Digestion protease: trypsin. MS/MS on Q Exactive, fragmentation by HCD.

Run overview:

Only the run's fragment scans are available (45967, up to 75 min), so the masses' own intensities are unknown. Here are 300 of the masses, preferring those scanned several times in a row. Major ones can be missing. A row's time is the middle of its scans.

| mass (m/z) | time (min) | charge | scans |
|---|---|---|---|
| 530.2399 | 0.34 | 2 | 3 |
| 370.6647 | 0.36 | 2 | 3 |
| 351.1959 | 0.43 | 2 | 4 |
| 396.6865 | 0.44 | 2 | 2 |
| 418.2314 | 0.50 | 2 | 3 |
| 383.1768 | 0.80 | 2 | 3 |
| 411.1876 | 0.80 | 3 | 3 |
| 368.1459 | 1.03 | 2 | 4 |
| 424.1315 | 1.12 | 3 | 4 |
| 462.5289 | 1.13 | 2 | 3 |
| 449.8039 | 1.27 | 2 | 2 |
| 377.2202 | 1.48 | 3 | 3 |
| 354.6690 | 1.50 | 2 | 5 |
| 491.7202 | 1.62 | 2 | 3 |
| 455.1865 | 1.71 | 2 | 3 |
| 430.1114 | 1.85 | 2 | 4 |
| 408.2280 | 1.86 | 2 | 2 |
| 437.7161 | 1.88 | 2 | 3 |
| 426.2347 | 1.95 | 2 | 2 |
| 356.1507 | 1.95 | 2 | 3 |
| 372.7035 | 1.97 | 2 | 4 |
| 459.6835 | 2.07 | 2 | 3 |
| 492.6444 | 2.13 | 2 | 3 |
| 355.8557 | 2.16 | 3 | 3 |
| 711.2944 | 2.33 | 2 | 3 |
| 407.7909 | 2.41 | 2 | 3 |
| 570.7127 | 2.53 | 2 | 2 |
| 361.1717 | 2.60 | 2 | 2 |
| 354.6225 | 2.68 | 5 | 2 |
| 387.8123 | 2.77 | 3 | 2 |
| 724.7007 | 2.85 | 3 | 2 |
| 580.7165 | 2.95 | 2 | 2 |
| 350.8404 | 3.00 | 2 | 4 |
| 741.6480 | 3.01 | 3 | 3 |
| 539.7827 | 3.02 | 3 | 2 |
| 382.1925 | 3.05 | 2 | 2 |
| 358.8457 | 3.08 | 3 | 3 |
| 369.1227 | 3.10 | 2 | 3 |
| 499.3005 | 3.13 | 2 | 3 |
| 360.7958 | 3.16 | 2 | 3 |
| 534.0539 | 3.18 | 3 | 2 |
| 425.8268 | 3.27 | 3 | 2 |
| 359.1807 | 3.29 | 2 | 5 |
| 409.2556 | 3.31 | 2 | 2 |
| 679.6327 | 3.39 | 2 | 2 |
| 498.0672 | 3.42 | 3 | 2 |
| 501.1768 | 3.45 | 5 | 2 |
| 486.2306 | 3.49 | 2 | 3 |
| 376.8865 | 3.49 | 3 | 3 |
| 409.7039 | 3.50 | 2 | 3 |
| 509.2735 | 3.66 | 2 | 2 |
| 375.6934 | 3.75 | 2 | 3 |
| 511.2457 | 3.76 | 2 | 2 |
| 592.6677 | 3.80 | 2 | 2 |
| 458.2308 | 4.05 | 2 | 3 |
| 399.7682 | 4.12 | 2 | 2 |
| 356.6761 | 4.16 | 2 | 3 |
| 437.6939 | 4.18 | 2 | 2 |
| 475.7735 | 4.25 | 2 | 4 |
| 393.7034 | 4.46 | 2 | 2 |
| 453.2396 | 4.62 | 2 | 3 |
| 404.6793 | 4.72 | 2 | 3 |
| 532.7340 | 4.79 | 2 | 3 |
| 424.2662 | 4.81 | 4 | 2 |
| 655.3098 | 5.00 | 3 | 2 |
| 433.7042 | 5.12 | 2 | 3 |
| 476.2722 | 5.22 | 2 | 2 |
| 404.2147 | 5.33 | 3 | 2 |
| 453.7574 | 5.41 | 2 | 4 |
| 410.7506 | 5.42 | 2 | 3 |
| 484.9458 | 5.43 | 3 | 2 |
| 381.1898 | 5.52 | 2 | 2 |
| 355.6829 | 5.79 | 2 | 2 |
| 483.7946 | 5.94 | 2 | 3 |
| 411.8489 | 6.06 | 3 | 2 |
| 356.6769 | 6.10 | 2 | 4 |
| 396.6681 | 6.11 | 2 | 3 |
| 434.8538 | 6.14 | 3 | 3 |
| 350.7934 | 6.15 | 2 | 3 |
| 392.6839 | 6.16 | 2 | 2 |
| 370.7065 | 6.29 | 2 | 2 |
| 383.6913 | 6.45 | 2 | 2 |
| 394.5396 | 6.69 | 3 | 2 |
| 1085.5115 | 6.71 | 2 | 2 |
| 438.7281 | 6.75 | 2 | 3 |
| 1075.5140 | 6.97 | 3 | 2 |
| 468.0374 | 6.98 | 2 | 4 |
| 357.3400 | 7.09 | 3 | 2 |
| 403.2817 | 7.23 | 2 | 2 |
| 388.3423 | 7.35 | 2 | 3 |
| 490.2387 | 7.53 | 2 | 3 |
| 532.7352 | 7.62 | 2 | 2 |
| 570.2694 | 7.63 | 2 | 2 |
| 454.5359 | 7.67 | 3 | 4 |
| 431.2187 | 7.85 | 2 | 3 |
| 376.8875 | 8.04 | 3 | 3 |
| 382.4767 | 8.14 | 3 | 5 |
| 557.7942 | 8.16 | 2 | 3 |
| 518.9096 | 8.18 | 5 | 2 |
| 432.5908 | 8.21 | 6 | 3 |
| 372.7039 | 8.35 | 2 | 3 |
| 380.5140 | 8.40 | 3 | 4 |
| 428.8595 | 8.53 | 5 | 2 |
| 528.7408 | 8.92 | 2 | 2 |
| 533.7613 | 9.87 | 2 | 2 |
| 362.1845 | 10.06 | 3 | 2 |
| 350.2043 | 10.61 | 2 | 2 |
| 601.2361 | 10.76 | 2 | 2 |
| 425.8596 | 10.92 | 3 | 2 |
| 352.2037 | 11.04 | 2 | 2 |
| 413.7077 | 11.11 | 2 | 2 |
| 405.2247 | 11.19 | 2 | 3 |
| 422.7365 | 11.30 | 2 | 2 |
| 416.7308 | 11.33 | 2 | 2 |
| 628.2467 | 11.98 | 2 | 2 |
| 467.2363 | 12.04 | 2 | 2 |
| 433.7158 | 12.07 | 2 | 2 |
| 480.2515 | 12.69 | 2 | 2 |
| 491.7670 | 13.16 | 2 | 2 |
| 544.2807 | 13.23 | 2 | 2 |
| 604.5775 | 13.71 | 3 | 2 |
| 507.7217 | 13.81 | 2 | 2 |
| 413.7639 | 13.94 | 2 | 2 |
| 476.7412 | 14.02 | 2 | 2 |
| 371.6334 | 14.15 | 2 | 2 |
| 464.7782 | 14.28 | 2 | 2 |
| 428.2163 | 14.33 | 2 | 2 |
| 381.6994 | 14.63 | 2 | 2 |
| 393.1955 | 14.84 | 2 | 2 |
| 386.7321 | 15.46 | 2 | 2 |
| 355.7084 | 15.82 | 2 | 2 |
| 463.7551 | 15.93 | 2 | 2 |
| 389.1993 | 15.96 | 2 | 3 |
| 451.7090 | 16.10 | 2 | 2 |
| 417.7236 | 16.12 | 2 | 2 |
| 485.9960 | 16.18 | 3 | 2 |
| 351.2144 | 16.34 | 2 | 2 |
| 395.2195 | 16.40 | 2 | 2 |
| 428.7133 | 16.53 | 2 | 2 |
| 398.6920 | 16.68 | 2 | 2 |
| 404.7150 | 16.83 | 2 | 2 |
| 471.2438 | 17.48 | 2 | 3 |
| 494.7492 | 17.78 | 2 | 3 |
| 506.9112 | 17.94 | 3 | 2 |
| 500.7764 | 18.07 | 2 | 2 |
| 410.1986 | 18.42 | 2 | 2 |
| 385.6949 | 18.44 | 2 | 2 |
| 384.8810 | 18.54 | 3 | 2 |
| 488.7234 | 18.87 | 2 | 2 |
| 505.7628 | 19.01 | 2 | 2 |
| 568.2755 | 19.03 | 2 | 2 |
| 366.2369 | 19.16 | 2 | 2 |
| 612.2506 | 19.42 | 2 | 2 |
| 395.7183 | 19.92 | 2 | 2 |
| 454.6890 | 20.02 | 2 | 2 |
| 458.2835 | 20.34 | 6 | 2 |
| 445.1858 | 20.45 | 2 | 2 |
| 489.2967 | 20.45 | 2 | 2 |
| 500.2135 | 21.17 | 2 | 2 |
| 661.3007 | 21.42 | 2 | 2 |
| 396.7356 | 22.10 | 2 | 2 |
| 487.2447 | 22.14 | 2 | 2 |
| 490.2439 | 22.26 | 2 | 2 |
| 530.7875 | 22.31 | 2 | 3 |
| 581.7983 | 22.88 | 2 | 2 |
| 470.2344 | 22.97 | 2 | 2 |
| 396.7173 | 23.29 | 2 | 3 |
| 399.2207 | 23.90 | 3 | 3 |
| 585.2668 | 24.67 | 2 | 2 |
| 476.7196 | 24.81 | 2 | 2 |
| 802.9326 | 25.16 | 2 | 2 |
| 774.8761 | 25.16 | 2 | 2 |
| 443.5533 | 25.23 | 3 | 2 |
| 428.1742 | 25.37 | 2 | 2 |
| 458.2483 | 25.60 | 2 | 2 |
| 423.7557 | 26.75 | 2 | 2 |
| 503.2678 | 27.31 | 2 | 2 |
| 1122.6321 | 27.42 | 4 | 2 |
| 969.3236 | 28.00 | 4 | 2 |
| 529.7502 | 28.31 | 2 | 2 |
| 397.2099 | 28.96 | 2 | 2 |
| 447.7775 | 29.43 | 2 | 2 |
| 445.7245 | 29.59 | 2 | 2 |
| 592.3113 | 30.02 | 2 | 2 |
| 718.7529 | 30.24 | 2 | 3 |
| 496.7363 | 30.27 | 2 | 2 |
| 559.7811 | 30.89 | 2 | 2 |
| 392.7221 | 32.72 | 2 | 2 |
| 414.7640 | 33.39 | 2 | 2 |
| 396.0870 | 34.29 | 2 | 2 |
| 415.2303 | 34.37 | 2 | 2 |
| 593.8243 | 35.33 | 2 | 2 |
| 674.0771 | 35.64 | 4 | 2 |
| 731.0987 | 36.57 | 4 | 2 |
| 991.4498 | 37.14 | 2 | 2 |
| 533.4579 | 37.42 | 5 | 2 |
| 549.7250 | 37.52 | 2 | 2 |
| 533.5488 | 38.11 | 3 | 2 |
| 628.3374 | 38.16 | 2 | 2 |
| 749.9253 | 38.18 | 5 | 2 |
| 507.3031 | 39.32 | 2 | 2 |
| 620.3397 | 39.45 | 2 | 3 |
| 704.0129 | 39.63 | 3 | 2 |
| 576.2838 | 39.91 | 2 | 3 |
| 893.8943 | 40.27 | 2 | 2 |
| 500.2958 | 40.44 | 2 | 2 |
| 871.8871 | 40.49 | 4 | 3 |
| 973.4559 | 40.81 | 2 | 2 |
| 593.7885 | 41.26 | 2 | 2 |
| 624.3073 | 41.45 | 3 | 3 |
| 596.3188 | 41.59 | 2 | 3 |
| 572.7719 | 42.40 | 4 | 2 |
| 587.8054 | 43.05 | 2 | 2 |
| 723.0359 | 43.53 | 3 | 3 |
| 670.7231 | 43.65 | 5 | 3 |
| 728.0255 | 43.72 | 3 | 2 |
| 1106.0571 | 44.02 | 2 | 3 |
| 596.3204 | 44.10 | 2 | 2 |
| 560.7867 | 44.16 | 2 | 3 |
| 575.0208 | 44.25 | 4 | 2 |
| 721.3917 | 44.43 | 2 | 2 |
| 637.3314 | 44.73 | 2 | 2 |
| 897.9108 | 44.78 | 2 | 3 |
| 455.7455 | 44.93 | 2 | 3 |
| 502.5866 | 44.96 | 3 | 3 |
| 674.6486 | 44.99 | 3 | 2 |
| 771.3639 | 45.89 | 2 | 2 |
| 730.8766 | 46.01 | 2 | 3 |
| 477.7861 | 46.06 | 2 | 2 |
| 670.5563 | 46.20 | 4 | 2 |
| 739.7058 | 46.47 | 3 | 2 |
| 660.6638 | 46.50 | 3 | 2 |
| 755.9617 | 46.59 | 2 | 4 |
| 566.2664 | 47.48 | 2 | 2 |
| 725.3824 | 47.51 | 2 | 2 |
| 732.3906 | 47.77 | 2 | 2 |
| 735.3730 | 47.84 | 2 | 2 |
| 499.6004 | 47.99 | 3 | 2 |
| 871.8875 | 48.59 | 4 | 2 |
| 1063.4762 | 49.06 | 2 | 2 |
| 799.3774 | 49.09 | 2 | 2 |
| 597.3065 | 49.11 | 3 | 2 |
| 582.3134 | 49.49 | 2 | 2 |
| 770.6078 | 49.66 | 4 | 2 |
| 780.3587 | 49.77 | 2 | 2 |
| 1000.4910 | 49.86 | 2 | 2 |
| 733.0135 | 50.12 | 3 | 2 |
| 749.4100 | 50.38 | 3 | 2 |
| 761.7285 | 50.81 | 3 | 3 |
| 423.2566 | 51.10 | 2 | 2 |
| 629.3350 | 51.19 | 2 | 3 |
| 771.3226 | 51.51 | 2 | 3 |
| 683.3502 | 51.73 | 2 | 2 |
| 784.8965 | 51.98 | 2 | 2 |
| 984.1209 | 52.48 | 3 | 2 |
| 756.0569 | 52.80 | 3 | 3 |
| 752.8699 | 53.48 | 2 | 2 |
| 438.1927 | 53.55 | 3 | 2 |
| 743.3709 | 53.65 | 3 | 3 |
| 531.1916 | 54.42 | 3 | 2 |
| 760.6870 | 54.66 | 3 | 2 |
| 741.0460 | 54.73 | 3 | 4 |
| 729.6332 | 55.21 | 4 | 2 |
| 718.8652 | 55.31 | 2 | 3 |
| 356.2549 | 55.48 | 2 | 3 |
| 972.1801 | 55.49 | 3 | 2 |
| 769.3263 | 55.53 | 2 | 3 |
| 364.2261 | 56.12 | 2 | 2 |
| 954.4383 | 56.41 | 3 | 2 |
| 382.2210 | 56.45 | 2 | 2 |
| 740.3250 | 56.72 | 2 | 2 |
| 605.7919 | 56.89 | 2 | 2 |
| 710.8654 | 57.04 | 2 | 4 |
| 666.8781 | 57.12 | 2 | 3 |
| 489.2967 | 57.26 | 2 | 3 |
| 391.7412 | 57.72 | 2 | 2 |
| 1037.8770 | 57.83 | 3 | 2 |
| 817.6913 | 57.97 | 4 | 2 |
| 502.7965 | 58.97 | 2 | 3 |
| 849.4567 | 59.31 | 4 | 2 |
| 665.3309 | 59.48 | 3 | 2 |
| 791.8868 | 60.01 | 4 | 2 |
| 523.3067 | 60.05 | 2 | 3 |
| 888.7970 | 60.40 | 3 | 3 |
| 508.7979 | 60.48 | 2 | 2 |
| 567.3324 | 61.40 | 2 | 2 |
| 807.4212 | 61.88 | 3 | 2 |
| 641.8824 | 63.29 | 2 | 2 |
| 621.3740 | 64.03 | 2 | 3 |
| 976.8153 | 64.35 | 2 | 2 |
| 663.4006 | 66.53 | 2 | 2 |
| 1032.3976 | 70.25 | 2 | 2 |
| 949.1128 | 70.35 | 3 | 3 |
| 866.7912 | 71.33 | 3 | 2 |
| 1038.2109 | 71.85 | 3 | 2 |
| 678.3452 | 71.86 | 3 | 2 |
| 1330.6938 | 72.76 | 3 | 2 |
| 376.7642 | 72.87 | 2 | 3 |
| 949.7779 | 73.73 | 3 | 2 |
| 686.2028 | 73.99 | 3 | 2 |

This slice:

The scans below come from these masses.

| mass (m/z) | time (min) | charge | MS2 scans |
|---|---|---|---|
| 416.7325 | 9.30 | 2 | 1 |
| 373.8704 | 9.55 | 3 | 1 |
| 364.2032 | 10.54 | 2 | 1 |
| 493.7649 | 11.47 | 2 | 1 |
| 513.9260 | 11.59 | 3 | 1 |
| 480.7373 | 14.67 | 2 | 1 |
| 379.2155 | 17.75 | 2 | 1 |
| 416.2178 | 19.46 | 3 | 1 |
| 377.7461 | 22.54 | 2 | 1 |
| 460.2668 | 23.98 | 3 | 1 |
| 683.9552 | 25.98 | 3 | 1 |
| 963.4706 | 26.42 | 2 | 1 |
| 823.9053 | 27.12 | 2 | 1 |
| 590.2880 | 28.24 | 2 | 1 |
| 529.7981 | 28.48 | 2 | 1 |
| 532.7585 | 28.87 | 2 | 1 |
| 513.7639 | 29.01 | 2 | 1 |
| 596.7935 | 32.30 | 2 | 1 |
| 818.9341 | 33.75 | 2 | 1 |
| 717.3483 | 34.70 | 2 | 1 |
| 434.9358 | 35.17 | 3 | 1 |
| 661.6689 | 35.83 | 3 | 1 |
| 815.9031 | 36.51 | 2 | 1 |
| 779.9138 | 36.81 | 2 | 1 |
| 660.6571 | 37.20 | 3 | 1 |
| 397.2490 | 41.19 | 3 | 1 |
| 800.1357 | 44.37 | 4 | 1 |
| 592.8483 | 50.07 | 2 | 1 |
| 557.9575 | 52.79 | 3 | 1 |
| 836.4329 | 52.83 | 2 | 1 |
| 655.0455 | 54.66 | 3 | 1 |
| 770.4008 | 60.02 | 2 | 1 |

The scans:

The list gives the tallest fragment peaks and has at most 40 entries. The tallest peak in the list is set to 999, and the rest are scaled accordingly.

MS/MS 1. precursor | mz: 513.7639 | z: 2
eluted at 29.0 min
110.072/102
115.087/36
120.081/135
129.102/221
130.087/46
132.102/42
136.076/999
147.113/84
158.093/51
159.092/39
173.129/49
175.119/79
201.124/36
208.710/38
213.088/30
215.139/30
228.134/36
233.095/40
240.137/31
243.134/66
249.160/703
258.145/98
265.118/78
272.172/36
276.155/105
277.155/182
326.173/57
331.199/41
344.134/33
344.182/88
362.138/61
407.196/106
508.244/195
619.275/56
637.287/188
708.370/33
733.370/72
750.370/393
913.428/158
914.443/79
Peptide matches:
1. LYIETMEK [high]
Annotation:
147.113 y1
276.155 y2
407.196 y3
508.244 y4
637.287 y5
750.370 y6
913.428 y7
277.155 b2
129.102 y1-H2O
130.087 y1-NH3
258.145 y2-H2O
619.275 y5-H2O
249.160 a2
215.139 internal-IE-CO
233.095 internal-TM
243.134 internal-IE
326.173 internal-IET-H2O
344.182 internal-IET
362.138 internal-ETM
136.076 immonium Y

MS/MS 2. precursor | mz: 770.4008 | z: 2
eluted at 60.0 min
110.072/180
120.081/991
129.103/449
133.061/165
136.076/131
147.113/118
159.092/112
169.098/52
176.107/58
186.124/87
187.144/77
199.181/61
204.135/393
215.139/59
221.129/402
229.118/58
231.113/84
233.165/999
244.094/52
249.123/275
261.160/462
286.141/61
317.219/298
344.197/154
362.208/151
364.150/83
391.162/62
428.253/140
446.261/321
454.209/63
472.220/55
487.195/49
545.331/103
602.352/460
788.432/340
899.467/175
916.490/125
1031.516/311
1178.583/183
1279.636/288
Peptide matches:
1. IFTFDQWGVELGK [high]
Annotation:
147.113 y1
204.135 y2
317.219 y3
446.261 y4
545.331 y5
602.352 y6
788.432 y7
916.490 y8
1031.516 y9
1178.583 y10
1279.636 y11
261.160 b2
362.208 b3
129.103 y1-H2O
186.124 y2-H2O
428.253 y4-H2O
899.467 y8-NH3
344.197 b3-H2O
233.165 a2
221.129 internal-FT-CO
229.118 internal-VE
231.113 internal-FT-H2O
244.094 internal-DQ
249.123 internal-FT
286.141 internal-GVE
364.150 internal-TFD
391.162 internal-FDQ
472.220 internal-WGVE
487.195 internal-DQWG
120.081 immonium F
159.092 immonium W

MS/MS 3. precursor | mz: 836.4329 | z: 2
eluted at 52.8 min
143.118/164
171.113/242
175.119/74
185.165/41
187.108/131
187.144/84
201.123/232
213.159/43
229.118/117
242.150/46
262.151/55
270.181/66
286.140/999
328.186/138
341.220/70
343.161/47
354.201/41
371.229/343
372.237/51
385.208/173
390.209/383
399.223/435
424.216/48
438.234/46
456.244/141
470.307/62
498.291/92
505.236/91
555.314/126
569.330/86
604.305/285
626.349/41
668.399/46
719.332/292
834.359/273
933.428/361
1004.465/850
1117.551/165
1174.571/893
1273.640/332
Peptide matches:
1. AVDIVGIAVDDVDQSR [high]
Annotation:
175.119 y1
262.151 y2
390.209 y3
505.236 y4
604.305 y5
719.332 y6
834.359 y7
933.428 y8
1004.465 y9
1117.551 y10
1174.571 y11
1273.640 y12
171.113 b2
286.140 b3
399.223 b4
498.291 b5
555.314 b6
668.399 b7
143.118 a2
371.229 a4
185.165 internal-IV-CO
201.123 internal-DI-CO
213.159 internal-IV
229.118 internal-DI
242.150 internal-GIA
270.181 internal-IVG
328.186 internal-VDI
341.220 internal-VGIA
343.161 internal-VDQ
385.208 internal-DIVG

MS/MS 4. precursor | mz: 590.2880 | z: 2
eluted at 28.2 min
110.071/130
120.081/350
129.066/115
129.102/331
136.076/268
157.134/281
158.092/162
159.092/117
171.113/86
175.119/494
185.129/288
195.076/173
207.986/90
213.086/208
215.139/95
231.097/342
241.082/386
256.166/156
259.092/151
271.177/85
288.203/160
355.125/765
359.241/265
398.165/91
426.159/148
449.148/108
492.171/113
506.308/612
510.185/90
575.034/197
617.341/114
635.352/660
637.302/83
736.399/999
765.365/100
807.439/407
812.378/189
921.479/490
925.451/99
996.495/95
Peptide matches:
1. EENATEFAIR [high]
Annotation:
175.119 y1
288.203 y2
359.241 y3
506.308 y4
635.352 y5
736.399 y6
807.439 y7
921.479 y8
259.092 b2
158.092 y1-NH3
271.177 y2-NH3
617.341 y5-H2O
241.082 b2-H2O
355.125 b3-H2O
426.159 b4-H2O
231.097 a2
157.134 internal-AI-CO
185.129 internal-AI
120.081 immonium F

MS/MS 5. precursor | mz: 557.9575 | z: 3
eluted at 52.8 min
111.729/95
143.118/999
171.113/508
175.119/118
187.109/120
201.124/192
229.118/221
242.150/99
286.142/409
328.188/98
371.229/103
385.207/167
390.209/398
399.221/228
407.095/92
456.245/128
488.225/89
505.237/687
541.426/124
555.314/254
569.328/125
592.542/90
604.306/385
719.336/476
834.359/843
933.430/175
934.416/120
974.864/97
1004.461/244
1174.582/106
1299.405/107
Same neutral mass as scan 3, in a different charge state and at about the same time. The peaks in common include scan 3's y3, y4, y5, y6, y7, y8, y9 and y11.
Peptide matches:
1. AVDIVGIAVDDVDQSR [high]
Annotation:
175.119 y1
390.209 y3
505.237 y4
604.306 y5
719.336 y6
834.359 y7
933.430 y8
1004.461 y9
1174.582 y11
171.113 b2
286.142 b3
399.221 b4
555.314 b6
143.118 a2
371.229 a4
201.124 internal-DI-CO
229.118 internal-DI
242.150 internal-GIA
328.188 internal-VDI
385.207 internal-DIVG

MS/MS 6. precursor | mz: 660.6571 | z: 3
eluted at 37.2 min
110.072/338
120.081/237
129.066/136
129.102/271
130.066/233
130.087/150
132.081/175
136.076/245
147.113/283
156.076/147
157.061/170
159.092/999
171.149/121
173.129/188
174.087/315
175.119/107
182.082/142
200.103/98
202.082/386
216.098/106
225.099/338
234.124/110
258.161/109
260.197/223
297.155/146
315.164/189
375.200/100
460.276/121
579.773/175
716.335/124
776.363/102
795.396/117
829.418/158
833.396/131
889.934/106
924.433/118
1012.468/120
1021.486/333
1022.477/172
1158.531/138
Peptide matches:
1. NSLNFVFHGGSGSTDAEIK [fairly high]
Annotation:
147.113 y1
260.197 y2
460.276 y4
1021.486 y11
1158.531 y12
579.773 y12 2+
833.396 y16 2+
889.934 y17 2+
202.082 b2
315.164 b3
129.102 y1-H2O
130.087 y1-NH3
297.155 b3-H2O
174.087 a2
375.200 internal-LNF
110.072 immonium H
120.081 immonium F

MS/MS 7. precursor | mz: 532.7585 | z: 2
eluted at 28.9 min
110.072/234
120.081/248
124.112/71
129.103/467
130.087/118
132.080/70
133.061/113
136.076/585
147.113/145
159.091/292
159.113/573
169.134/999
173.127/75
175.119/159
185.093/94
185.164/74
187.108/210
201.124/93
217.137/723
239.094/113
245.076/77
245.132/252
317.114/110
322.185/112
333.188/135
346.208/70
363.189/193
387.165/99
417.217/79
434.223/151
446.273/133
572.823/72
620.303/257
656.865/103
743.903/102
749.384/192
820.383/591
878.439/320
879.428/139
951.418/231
Peptide matches:
1. LMAEWATDK [high]
Annotation:
147.113 y1
363.189 y3
434.223 y4
620.303 y5
820.383 y7
951.418 y8
245.132 b2
129.103 y1-H2O
130.087 y1-NH3
217.137 a2
387.165 internal-AEW
159.091 immonium W

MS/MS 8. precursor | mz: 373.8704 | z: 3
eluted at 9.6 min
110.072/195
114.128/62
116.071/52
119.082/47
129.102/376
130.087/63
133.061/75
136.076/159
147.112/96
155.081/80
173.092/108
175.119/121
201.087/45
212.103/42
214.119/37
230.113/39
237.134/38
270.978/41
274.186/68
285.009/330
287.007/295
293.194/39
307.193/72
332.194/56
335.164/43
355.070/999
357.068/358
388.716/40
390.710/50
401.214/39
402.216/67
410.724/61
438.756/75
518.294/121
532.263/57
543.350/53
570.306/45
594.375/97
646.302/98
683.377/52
Peptide matches:
1. AEVHITHGGAK [high]
Annotation:
147.112 y1
332.194 y4
570.306 y6
683.377 y7
410.724 y8 2+
201.087 b2
129.102 y1-H2O
130.087 y1-NH3
402.216 y8-NH3 2+
173.092 a2
110.072 immonium H

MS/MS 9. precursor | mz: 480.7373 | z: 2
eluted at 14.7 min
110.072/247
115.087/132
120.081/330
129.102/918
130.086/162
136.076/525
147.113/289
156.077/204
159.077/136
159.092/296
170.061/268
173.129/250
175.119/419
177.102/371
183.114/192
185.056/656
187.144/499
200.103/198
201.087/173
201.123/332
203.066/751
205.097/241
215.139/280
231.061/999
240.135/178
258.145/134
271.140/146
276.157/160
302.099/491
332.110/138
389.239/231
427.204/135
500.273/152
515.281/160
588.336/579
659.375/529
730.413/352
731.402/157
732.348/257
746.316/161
Peptide matches:
1. DDAAAQLEK [high]
Annotation:
147.113 y1
276.157 y2
389.239 y3
588.336 y5
659.375 y6
730.413 y7
231.061 b2
302.099 b3
129.102 y1-H2O
130.086 y1-NH3
258.145 y2-H2O
500.273 y4-NH3
203.066 a2
271.140 internal-AAQ

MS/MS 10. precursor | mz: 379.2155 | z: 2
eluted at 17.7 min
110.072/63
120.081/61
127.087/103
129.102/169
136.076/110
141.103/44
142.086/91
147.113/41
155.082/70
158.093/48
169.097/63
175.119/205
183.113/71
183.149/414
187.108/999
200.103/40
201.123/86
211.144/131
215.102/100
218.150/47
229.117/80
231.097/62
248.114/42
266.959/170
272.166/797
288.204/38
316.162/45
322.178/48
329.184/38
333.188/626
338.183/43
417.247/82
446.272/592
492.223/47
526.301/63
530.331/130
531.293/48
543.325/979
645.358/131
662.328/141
Peptide matches:
1. DVPLSAR [medium]
Annotation:
175.119 y1
333.188 y3
446.272 y4
543.325 y5
272.166 y5 2+
215.102 b2
158.093 y1-NH3
316.162 y3-NH3
526.301 y5-NH3
187.108 a2
183.113 internal-LS-H2O
183.149 internal-PL-CO
201.123 internal-LS
211.144 internal-PL

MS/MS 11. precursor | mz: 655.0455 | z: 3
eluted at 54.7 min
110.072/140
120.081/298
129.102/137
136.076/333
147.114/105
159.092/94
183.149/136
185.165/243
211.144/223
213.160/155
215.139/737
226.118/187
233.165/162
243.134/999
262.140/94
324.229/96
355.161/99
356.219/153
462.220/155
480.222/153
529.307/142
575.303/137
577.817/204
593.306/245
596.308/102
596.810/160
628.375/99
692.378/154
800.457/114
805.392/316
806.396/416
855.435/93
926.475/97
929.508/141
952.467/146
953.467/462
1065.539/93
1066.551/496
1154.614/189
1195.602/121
Peptide matches:
1. NIVKKALELFTEIAEDK with an M+2 precursor [fairly high]
Annotation:
147.114 y1
262.140 y2
462.220 y4
575.303 y5
805.392 y7
952.467 y8
1065.539 y9
129.102 y1-H2O
120.081 immonium F
806.396 y7 M+1
953.467 y8 M+1
1066.551 y9 M+1

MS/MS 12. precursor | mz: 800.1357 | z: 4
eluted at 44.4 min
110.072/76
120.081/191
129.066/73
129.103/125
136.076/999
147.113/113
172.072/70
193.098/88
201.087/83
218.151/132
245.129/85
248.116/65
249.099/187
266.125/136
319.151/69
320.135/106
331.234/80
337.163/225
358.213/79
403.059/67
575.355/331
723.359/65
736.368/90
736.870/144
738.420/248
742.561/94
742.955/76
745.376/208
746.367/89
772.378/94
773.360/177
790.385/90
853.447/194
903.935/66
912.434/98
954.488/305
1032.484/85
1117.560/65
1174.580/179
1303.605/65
Peptide matches:
1. QHAPLNEPKPETFYGGGAEGYTDYPFLAK [high]
Annotation:
147.113 y1
218.151 y2
331.234 y3
575.355 y5
738.420 y6
853.447 y7
954.488 y8
1117.560 y9
1174.580 y10
773.360 y15 2+
266.125 b2
337.163 b3
790.385 b7
745.376 b13 2+
912.434 b17 2+
129.103 y1-H2O
248.116 b2-H2O
249.099 b2-NH3
319.151 b3-H2O
320.135 b3-NH3
772.378 b7-H2O
736.368 b13-H2O 2+
736.870 b13-NH3 2+
903.935 b17-NH3 2+
1032.484 b20-NH3 2+
129.066 internal-GA
172.072 internal-GGG
201.087 internal-AE
245.129 internal-PF
358.213 internal-PFL
110.072 immonium H
120.081 immonium F
136.076 immonium Y

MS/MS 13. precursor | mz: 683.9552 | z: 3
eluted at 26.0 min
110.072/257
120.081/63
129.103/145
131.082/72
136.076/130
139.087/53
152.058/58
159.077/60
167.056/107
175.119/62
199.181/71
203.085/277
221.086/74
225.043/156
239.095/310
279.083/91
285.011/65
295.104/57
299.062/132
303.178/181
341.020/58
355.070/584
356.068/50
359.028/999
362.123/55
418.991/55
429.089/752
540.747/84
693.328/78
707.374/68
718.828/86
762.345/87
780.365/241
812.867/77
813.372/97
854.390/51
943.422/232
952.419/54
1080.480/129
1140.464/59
Peptide matches:
1. MM[Oxidation]M[Oxidation]TSGEAVHYSGAFDAGR [low]
2. M[Oxidation]MM[Oxidation]TSGEAVHYSGAFDAGR [low]
The site of the modification is ambiguous.
Annotation for the leading candidate:
175.119 y1
303.178 y3
693.328 y7
780.365 y8
943.422 y9
1080.480 y10
540.747 y10 2+
718.828 y14 2+
762.345 y15 2+
812.867 y16 2+
279.083 b2
110.072 immonium H
120.081 immonium F
136.076 immonium Y
813.372 y16 2+ M+1

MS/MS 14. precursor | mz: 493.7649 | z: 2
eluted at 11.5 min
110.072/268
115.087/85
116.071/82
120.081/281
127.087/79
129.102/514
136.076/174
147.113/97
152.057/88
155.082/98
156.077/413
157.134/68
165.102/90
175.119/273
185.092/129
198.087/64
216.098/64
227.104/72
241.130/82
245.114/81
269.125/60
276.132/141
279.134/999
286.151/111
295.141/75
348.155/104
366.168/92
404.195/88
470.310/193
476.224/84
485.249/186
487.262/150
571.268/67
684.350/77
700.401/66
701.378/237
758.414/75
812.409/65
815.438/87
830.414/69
Peptide matches:
1. REPGMLQR [high]
Annotation:
175.119 y1
701.378 y6
830.414 y7
286.151 b2
571.268 b5
684.350 b6
812.409 b7
269.125 b2-NH3
485.249 precursor-NH3 2+

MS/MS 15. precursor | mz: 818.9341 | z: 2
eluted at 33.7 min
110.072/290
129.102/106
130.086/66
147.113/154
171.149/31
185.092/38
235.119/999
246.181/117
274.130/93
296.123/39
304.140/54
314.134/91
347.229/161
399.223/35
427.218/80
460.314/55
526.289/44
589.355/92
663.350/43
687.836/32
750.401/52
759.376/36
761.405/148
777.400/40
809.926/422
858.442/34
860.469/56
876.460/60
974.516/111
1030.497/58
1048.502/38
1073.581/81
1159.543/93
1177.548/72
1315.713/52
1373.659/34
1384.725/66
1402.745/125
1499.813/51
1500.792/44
Peptide matches:
1. HPSEIVNVGDEITVK [high]
Annotation:
147.113 y1
246.181 y2
347.229 y3
460.314 y4
589.355 y5
761.405 y7
860.469 y8
974.516 y9
1073.581 y10
1315.713 y12
1402.745 y13
750.401 y14 2+
235.119 b2
663.350 b6
876.460 b8
1048.502 b10
1177.548 b11
129.102 y1-H2O
130.086 y1-NH3
1384.725 y13-H2O
304.140 b3-H2O
759.376 b7-H2O
858.442 b8-H2O
1030.497 b10-H2O
1159.543 b11-H2O
1373.659 b13-H2O
687.836 b13-NH3 2+
809.926 precursor-H2O 2+
185.092 internal-PS
296.123 internal-PSE-H2O
314.134 internal-PSE
427.218 internal-PSEI
526.289 internal-PSEIV
110.072 immonium H

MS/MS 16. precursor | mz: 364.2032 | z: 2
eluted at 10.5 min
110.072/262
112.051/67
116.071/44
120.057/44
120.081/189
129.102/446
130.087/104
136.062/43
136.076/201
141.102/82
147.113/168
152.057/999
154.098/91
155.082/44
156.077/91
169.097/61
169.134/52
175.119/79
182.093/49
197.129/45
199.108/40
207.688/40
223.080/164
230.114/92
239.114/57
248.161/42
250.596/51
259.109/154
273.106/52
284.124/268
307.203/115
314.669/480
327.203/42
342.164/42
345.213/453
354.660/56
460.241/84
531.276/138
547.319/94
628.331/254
Peptide matches:
1. VPADPTK [high]
Annotation:
147.113 y1
248.161 y2
345.213 y3
460.241 y4
531.276 y5
628.331 y6
314.669 y6 2+
197.129 b2
129.102 y1-H2O
130.087 y1-NH3
327.203 y3-H2O
169.134 a2
284.124 internal-PAD

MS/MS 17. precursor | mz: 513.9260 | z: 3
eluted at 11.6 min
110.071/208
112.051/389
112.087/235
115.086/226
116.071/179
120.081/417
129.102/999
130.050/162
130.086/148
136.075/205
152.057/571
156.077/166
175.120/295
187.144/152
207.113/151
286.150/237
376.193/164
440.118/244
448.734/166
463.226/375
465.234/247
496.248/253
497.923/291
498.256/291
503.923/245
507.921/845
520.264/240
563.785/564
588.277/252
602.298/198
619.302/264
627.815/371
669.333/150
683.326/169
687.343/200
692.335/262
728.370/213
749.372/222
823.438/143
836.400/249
Peptide matches:
1. [Acetyl]-SRQSSVSFRSGGSR [high]
Annotation:
175.120 y1
376.193 y4
463.226 y5
520.264 y10 2+
563.785 y11 2+
627.815 y12 2+
130.050 b1
286.150 b2
588.277 b5
687.343 b6
683.326 b13 2+
602.298 y6-NH3
749.372 y7-NH3
836.400 y8-NH3
619.302 y12-NH3 2+
669.333 b6-H2O
507.921 precursor-H2O 3+
112.087 immonium R-NH3
120.081 immonium F

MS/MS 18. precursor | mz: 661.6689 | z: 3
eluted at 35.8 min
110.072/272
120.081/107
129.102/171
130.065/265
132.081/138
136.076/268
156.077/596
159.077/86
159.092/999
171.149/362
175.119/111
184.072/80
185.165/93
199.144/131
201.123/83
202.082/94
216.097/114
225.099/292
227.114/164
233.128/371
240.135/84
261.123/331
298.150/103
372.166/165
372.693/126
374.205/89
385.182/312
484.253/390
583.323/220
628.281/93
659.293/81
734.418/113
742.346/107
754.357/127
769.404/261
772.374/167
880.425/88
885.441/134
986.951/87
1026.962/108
Peptide matches: no peptide assigned

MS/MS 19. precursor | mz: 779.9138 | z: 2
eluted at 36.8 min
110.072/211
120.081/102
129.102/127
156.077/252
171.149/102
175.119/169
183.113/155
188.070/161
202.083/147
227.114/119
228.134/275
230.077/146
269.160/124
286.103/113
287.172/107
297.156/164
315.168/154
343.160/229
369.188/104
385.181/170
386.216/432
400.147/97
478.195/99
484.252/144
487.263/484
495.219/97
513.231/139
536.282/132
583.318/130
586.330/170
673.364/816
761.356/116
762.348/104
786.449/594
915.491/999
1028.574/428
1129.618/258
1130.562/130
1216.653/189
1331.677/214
Peptide matches:
1. LNDSTIEISVTPNR [high]
Annotation:
175.119 y1
386.216 y3
487.263 y4
586.330 y5
673.364 y6
786.449 y7
915.491 y8
1028.574 y9
1129.618 y10
1216.653 y11
1331.677 y12
228.134 b2
343.160 b3
369.188 y3-NH3
513.231 b5-H2O
315.168 a3
202.083 internal-ND-CO
230.077 internal-ND

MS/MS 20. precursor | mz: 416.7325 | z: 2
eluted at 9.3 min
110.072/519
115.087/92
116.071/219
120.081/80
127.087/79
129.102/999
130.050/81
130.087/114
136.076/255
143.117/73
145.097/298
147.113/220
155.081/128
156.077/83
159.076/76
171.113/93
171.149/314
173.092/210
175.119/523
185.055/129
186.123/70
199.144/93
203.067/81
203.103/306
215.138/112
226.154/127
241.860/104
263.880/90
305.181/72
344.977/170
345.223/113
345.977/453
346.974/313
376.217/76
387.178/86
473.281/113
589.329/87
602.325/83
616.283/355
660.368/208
Peptide matches:
1. TAANVAGTK [high]
Annotation:
147.113 y1
305.181 y3
376.217 y4
589.329 y6
660.368 y7
173.092 b2
129.102 y1-H2O
130.087 y1-NH3
155.081 b2-H2O
145.097 a2

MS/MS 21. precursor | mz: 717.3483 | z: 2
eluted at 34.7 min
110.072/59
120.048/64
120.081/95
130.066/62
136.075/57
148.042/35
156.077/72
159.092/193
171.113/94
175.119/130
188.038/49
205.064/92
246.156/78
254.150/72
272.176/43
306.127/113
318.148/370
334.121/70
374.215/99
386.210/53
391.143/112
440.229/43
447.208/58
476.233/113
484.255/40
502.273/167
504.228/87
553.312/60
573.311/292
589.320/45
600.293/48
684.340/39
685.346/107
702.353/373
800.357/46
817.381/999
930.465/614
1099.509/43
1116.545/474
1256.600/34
Peptide matches:
1. LGM[Oxidation]WLDEAQQAR [high]
Annotation:
175.119 y1
246.156 y2
374.215 y3
502.273 y4
573.311 y5
702.353 y6
817.381 y7
930.465 y8
1116.545 y9
171.113 b2
318.148 b3
504.228 b4
684.340 y6-H2O
800.357 y7-NH3
1099.509 y9-NH3
1256.600 y11-CH4SO
254.150 b3-CH4SO
440.229 b4-CH4SO
553.312 b5-CH4SO
476.233 a4
685.346 precursor-CH4SO 2+
205.064 internal-GM[Oxidation]
306.127 internal-M[Oxidation]W-CO
334.121 internal-M[Oxidation]W
391.143 internal-GM[Oxidation]W
447.208 internal-M[Oxidation]WL
159.092 immonium W

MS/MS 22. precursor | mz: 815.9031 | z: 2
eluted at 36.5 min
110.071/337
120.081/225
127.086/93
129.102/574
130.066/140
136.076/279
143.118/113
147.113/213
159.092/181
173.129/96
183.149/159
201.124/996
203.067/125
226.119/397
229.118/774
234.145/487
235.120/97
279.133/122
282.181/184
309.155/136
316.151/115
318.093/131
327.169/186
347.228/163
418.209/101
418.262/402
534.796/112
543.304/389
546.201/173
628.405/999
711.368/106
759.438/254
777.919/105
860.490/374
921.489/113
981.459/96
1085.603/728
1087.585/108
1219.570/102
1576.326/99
Peptide matches:
1. VESDDPQTMPIALSK [high]
Annotation:
147.113 y1
234.145 y2
347.228 y3
418.262 y4
628.405 y6
759.438 y7
860.490 y8
1085.603 y10
543.304 y10 2+
229.118 b2
316.151 b3
546.201 b5
129.102 y1-H2O
534.796 y10-NH3 2+
201.124 a2
203.067 internal-SD
226.119 internal-PQ
282.181 internal-PIA
309.155 internal-PQT-H2O
318.093 internal-SDD
327.169 internal-PQT

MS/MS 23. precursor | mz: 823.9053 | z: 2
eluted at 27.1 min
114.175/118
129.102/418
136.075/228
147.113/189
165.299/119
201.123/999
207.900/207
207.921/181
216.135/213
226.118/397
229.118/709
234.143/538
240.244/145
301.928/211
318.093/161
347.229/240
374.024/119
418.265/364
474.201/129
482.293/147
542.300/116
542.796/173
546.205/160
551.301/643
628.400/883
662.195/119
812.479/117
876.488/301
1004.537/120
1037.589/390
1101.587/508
Relative to scan 22, this peptide measures about 16.00 Da heavier. The peaks in common include scan 22's b2, b5, y1, y2, y3, y4 and y6. Moved by the same mass, divided by the ion's charge: that scan's y8 to 876.488, y10 to 1101.587, y10 2+ to 551.301.
Peptide matches:
1. VESDDPQTM[Oxidation]PIALSK [high]
Annotation:
147.113 y1
234.143 y2
347.229 y3
418.265 y4
628.400 y6
876.488 y8
1004.537 y9
1101.587 y10
551.301 y10 2+
229.118 b2
546.205 b5
129.102 y1-H2O
216.135 y2-H2O
542.300 y10-H2O 2+
542.796 y10-NH3 2+
201.123 a2
226.118 internal-PQ
318.093 internal-SDD
474.201 internal-PQTM[Oxidation]
482.293 internal-PIALS

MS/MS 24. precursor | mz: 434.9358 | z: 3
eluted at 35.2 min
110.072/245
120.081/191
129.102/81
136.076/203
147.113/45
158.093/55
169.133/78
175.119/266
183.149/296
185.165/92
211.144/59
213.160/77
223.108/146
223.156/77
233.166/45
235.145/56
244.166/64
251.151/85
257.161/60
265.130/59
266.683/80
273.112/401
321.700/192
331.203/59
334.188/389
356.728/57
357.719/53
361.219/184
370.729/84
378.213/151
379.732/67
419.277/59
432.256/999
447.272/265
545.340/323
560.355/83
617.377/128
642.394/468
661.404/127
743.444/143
Peptide matches:
1. PVHILTPIASVR [high]
Annotation:
175.119 y1
361.219 y3
432.256 y4
545.340 y5
642.394 y6
321.700 y6 2+
743.444 y7
334.188 b3
447.272 b4
560.355 b5
661.404 b6
331.203 b6 2+
379.732 b7 2+
158.093 y1-NH3
257.161 y2-NH3
370.729 b7-H2O 2+
169.133 a2
419.277 a4
183.149 internal-PI-CO
211.144 internal-PI
223.156 internal-HI-CO
251.151 internal-HI
110.072 immonium H

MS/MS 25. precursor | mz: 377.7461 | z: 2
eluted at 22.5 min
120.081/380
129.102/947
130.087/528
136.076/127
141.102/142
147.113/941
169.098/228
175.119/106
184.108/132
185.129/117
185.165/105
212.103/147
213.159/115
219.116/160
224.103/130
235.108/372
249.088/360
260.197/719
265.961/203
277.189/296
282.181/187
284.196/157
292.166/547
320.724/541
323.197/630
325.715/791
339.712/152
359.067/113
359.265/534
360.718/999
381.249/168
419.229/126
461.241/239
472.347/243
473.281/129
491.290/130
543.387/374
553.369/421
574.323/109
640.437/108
Peptide matches:
1. NPAIVLK [high]
Annotation:
147.113 y1
260.197 y2
359.265 y3
472.347 y4
543.387 y5
640.437 y6
320.724 y6 2+
212.103 b2
129.102 y1-H2O
130.087 y1-NH3
184.108 a2
282.181 internal-PAI
284.196 internal-AIV
381.249 internal-PAIV

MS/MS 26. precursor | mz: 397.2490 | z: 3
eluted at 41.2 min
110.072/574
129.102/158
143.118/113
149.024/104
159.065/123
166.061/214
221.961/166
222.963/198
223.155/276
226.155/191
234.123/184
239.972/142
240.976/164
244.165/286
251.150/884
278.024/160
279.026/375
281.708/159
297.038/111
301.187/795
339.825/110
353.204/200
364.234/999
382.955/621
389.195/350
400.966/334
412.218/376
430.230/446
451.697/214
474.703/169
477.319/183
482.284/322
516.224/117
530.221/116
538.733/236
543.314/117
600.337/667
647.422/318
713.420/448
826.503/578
Peptide matches:
1. ILHLLGLEGPK [high]
Annotation:
244.165 y2
301.187 y3
430.230 y4
543.314 y5
600.337 y6
713.420 y7
826.503 y8
482.284 y9 2+
364.234 b3
477.319 b4
647.422 b6
129.102 y1-H2O
226.155 y2-H2O
412.218 y4-H2O
223.155 internal-LH-CO
251.150 internal-LH
110.072 immonium H

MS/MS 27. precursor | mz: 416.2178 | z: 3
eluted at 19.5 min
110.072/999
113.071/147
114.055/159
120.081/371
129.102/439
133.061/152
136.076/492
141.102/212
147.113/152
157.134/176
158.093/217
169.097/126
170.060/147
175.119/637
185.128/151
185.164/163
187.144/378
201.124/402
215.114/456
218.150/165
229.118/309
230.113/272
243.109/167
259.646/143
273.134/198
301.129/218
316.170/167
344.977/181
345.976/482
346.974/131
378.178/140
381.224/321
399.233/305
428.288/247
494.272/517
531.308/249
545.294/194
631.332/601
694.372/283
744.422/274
Peptide matches:
1. PAGNYIHYGVR [high]
Annotation:
175.119 y1
494.272 y4
631.332 y5
316.170 y5 2+
744.422 y6
169.097 b2
158.093 y1-NH3
141.102 a2
243.109 internal-AGN
110.072 immonium H
136.076 immonium Y

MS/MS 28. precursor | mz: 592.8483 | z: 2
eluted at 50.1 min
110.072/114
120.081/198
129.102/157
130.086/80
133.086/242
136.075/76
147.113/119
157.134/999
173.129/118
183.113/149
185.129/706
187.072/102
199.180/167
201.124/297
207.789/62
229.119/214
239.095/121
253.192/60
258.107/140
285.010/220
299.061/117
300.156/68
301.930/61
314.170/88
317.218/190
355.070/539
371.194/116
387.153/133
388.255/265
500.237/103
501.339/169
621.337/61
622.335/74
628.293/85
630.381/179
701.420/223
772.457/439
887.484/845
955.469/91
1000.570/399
Peptide matches:
1. ALIDAAEIAGLK [high]
Annotation:
147.113 y1
317.218 y3
388.255 y4
501.339 y5
630.381 y6
701.420 y7
772.457 y8
887.484 y9
1000.570 y10
185.129 b2
129.102 y1-H2O
130.086 y1-NH3
157.134 a2
187.072 internal-DA
201.124 internal-ID-CO
229.119 internal-ID
258.107 internal-DAA
300.156 internal-IDA
314.170 internal-AEI
371.194 internal-IDAA
387.153 internal-DAAE

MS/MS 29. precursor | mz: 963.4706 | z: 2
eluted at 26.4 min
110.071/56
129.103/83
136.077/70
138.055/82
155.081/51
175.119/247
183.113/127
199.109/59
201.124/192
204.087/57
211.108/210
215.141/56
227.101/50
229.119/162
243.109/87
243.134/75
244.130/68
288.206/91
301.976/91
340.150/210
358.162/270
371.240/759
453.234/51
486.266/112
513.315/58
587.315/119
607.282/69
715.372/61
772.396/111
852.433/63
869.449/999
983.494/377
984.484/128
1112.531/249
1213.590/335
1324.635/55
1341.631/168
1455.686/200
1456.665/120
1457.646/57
Peptide matches:
1. EVELNQTENPGQTDPVR [high]
Annotation:
175.119 y1
371.240 y3
486.266 y4
587.315 y5
715.372 y6
772.396 y7
869.449 y8
983.494 y9
1112.531 y10
1213.590 y11
1341.631 y12
1455.686 y13
229.119 b2
358.162 b3
852.433 y8-NH3
1324.635 y12-NH3
211.108 b2-H2O
340.150 b3-H2O
453.234 b4-H2O
201.124 a2
155.081 internal-PG
215.141 internal-EL-CO
243.109 internal-NQ
243.134 internal-EL

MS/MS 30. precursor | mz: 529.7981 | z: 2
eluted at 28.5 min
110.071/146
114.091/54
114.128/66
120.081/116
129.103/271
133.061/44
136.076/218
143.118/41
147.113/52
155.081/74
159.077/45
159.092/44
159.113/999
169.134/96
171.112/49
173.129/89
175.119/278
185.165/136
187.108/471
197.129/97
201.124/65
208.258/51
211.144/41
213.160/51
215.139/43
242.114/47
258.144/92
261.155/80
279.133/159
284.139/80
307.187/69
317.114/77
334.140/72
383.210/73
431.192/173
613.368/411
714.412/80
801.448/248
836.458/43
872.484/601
Peptide matches:
1. SVASTPLLDR [high]
Annotation:
175.119 y1
613.368 y5
307.187 y5 2+
714.412 y6
801.448 y7
872.484 y8
187.108 b2
258.144 b3
159.113 a2
143.118 internal-VA-CO
159.077 internal-AS
171.112 internal-VA
211.144 internal-PL

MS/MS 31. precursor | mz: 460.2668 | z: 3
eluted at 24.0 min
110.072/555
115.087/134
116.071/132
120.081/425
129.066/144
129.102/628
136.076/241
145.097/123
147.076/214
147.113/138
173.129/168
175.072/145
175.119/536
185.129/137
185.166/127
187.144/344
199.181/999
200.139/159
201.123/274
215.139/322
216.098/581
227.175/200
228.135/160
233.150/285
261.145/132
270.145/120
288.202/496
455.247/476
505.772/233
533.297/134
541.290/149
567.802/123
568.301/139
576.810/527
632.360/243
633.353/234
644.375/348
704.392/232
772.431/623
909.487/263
Peptide matches:
1. IIAATHQNLELR [high]
Annotation:
175.119 y1
288.202 y2
644.375 y5
772.431 y6
909.487 y7
455.247 y7 2+
505.772 y8 2+
541.290 y9 2+
576.810 y10 2+
633.353 y11 2+
227.175 b2
567.802 y10-H2O 2+
568.301 y10-NH3 2+
199.181 a2
185.129 internal-IA
200.139 internal-NL-CO
228.135 internal-NL
110.072 immonium H

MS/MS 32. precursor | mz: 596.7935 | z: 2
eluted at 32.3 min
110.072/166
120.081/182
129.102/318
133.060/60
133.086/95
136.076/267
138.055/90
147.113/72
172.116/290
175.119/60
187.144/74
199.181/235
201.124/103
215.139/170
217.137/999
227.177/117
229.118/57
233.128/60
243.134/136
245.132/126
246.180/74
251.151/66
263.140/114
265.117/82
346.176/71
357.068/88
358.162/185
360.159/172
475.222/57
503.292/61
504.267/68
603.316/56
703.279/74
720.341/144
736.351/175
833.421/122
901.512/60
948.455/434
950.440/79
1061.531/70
Peptide matches:
1. MLDDTILEDK [fairly high]
Annotation:
147.113 y1
504.267 y4
833.421 y7
948.455 y8
1061.531 y9
245.132 b2
360.159 b3
129.102 y1-H2O
217.137 a2
358.162 internal-LED

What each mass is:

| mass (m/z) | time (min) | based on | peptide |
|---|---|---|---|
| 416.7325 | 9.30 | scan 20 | TAANVAGTK |
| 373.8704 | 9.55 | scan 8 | AEVHITHGGAK |
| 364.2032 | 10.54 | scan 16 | VPADPTK |
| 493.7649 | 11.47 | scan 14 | REPGMLQR |
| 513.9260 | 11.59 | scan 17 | [Acetyl]-SRQSSVSFRSGGSR |
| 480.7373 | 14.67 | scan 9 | DDAAAQLEK |
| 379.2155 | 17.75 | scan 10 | DVPLSAR (uncertain) |
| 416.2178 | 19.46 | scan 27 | PAGNYIHYGVR |
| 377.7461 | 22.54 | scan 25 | NPAIVLK |
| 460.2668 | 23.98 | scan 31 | IIAATHQNLELR |
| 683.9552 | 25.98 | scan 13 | MM[Oxidation]M[Oxidation]TSGEAVHYSGAFDAGR (site uncertain) |
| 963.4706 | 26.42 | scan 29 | EVELNQTENPGQTDPVR |
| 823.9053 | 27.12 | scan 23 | VESDDPQTM[Oxidation]PIALSK |
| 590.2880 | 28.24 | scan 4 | EENATEFAIR |
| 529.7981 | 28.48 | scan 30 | SVASTPLLDR |
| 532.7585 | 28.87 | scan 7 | LMAEWATDK |
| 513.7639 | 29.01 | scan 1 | LYIETMEK |
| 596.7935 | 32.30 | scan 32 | MLDDTILEDK |
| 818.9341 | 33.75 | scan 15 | HPSEIVNVGDEITVK |
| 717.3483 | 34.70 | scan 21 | LGM[Oxidation]WLDEAQQAR |
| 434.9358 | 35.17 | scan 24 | PVHILTPIASVR |
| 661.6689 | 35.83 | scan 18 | unknown |
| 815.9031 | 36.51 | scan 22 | VESDDPQTMPIALSK |
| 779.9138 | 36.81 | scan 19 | LNDSTIEISVTPNR |
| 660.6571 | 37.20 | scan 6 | NSLNFVFHGGSGSTDAEIK |
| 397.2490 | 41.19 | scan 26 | ILHLLGLEGPK |
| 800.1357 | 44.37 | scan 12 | QHAPLNEPKPETFYGGGAEGYTDYPFLAK |
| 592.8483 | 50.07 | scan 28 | ALIDAAEIAGLK |
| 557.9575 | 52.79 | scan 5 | AVDIVGIAVDDVDQSR |
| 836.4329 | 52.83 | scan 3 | AVDIVGIAVDDVDQSR |
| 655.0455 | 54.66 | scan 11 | NIVKKALELFTEIAEDK with an M+2 precursor |
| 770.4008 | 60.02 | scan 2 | IFTFDQWGVELGK |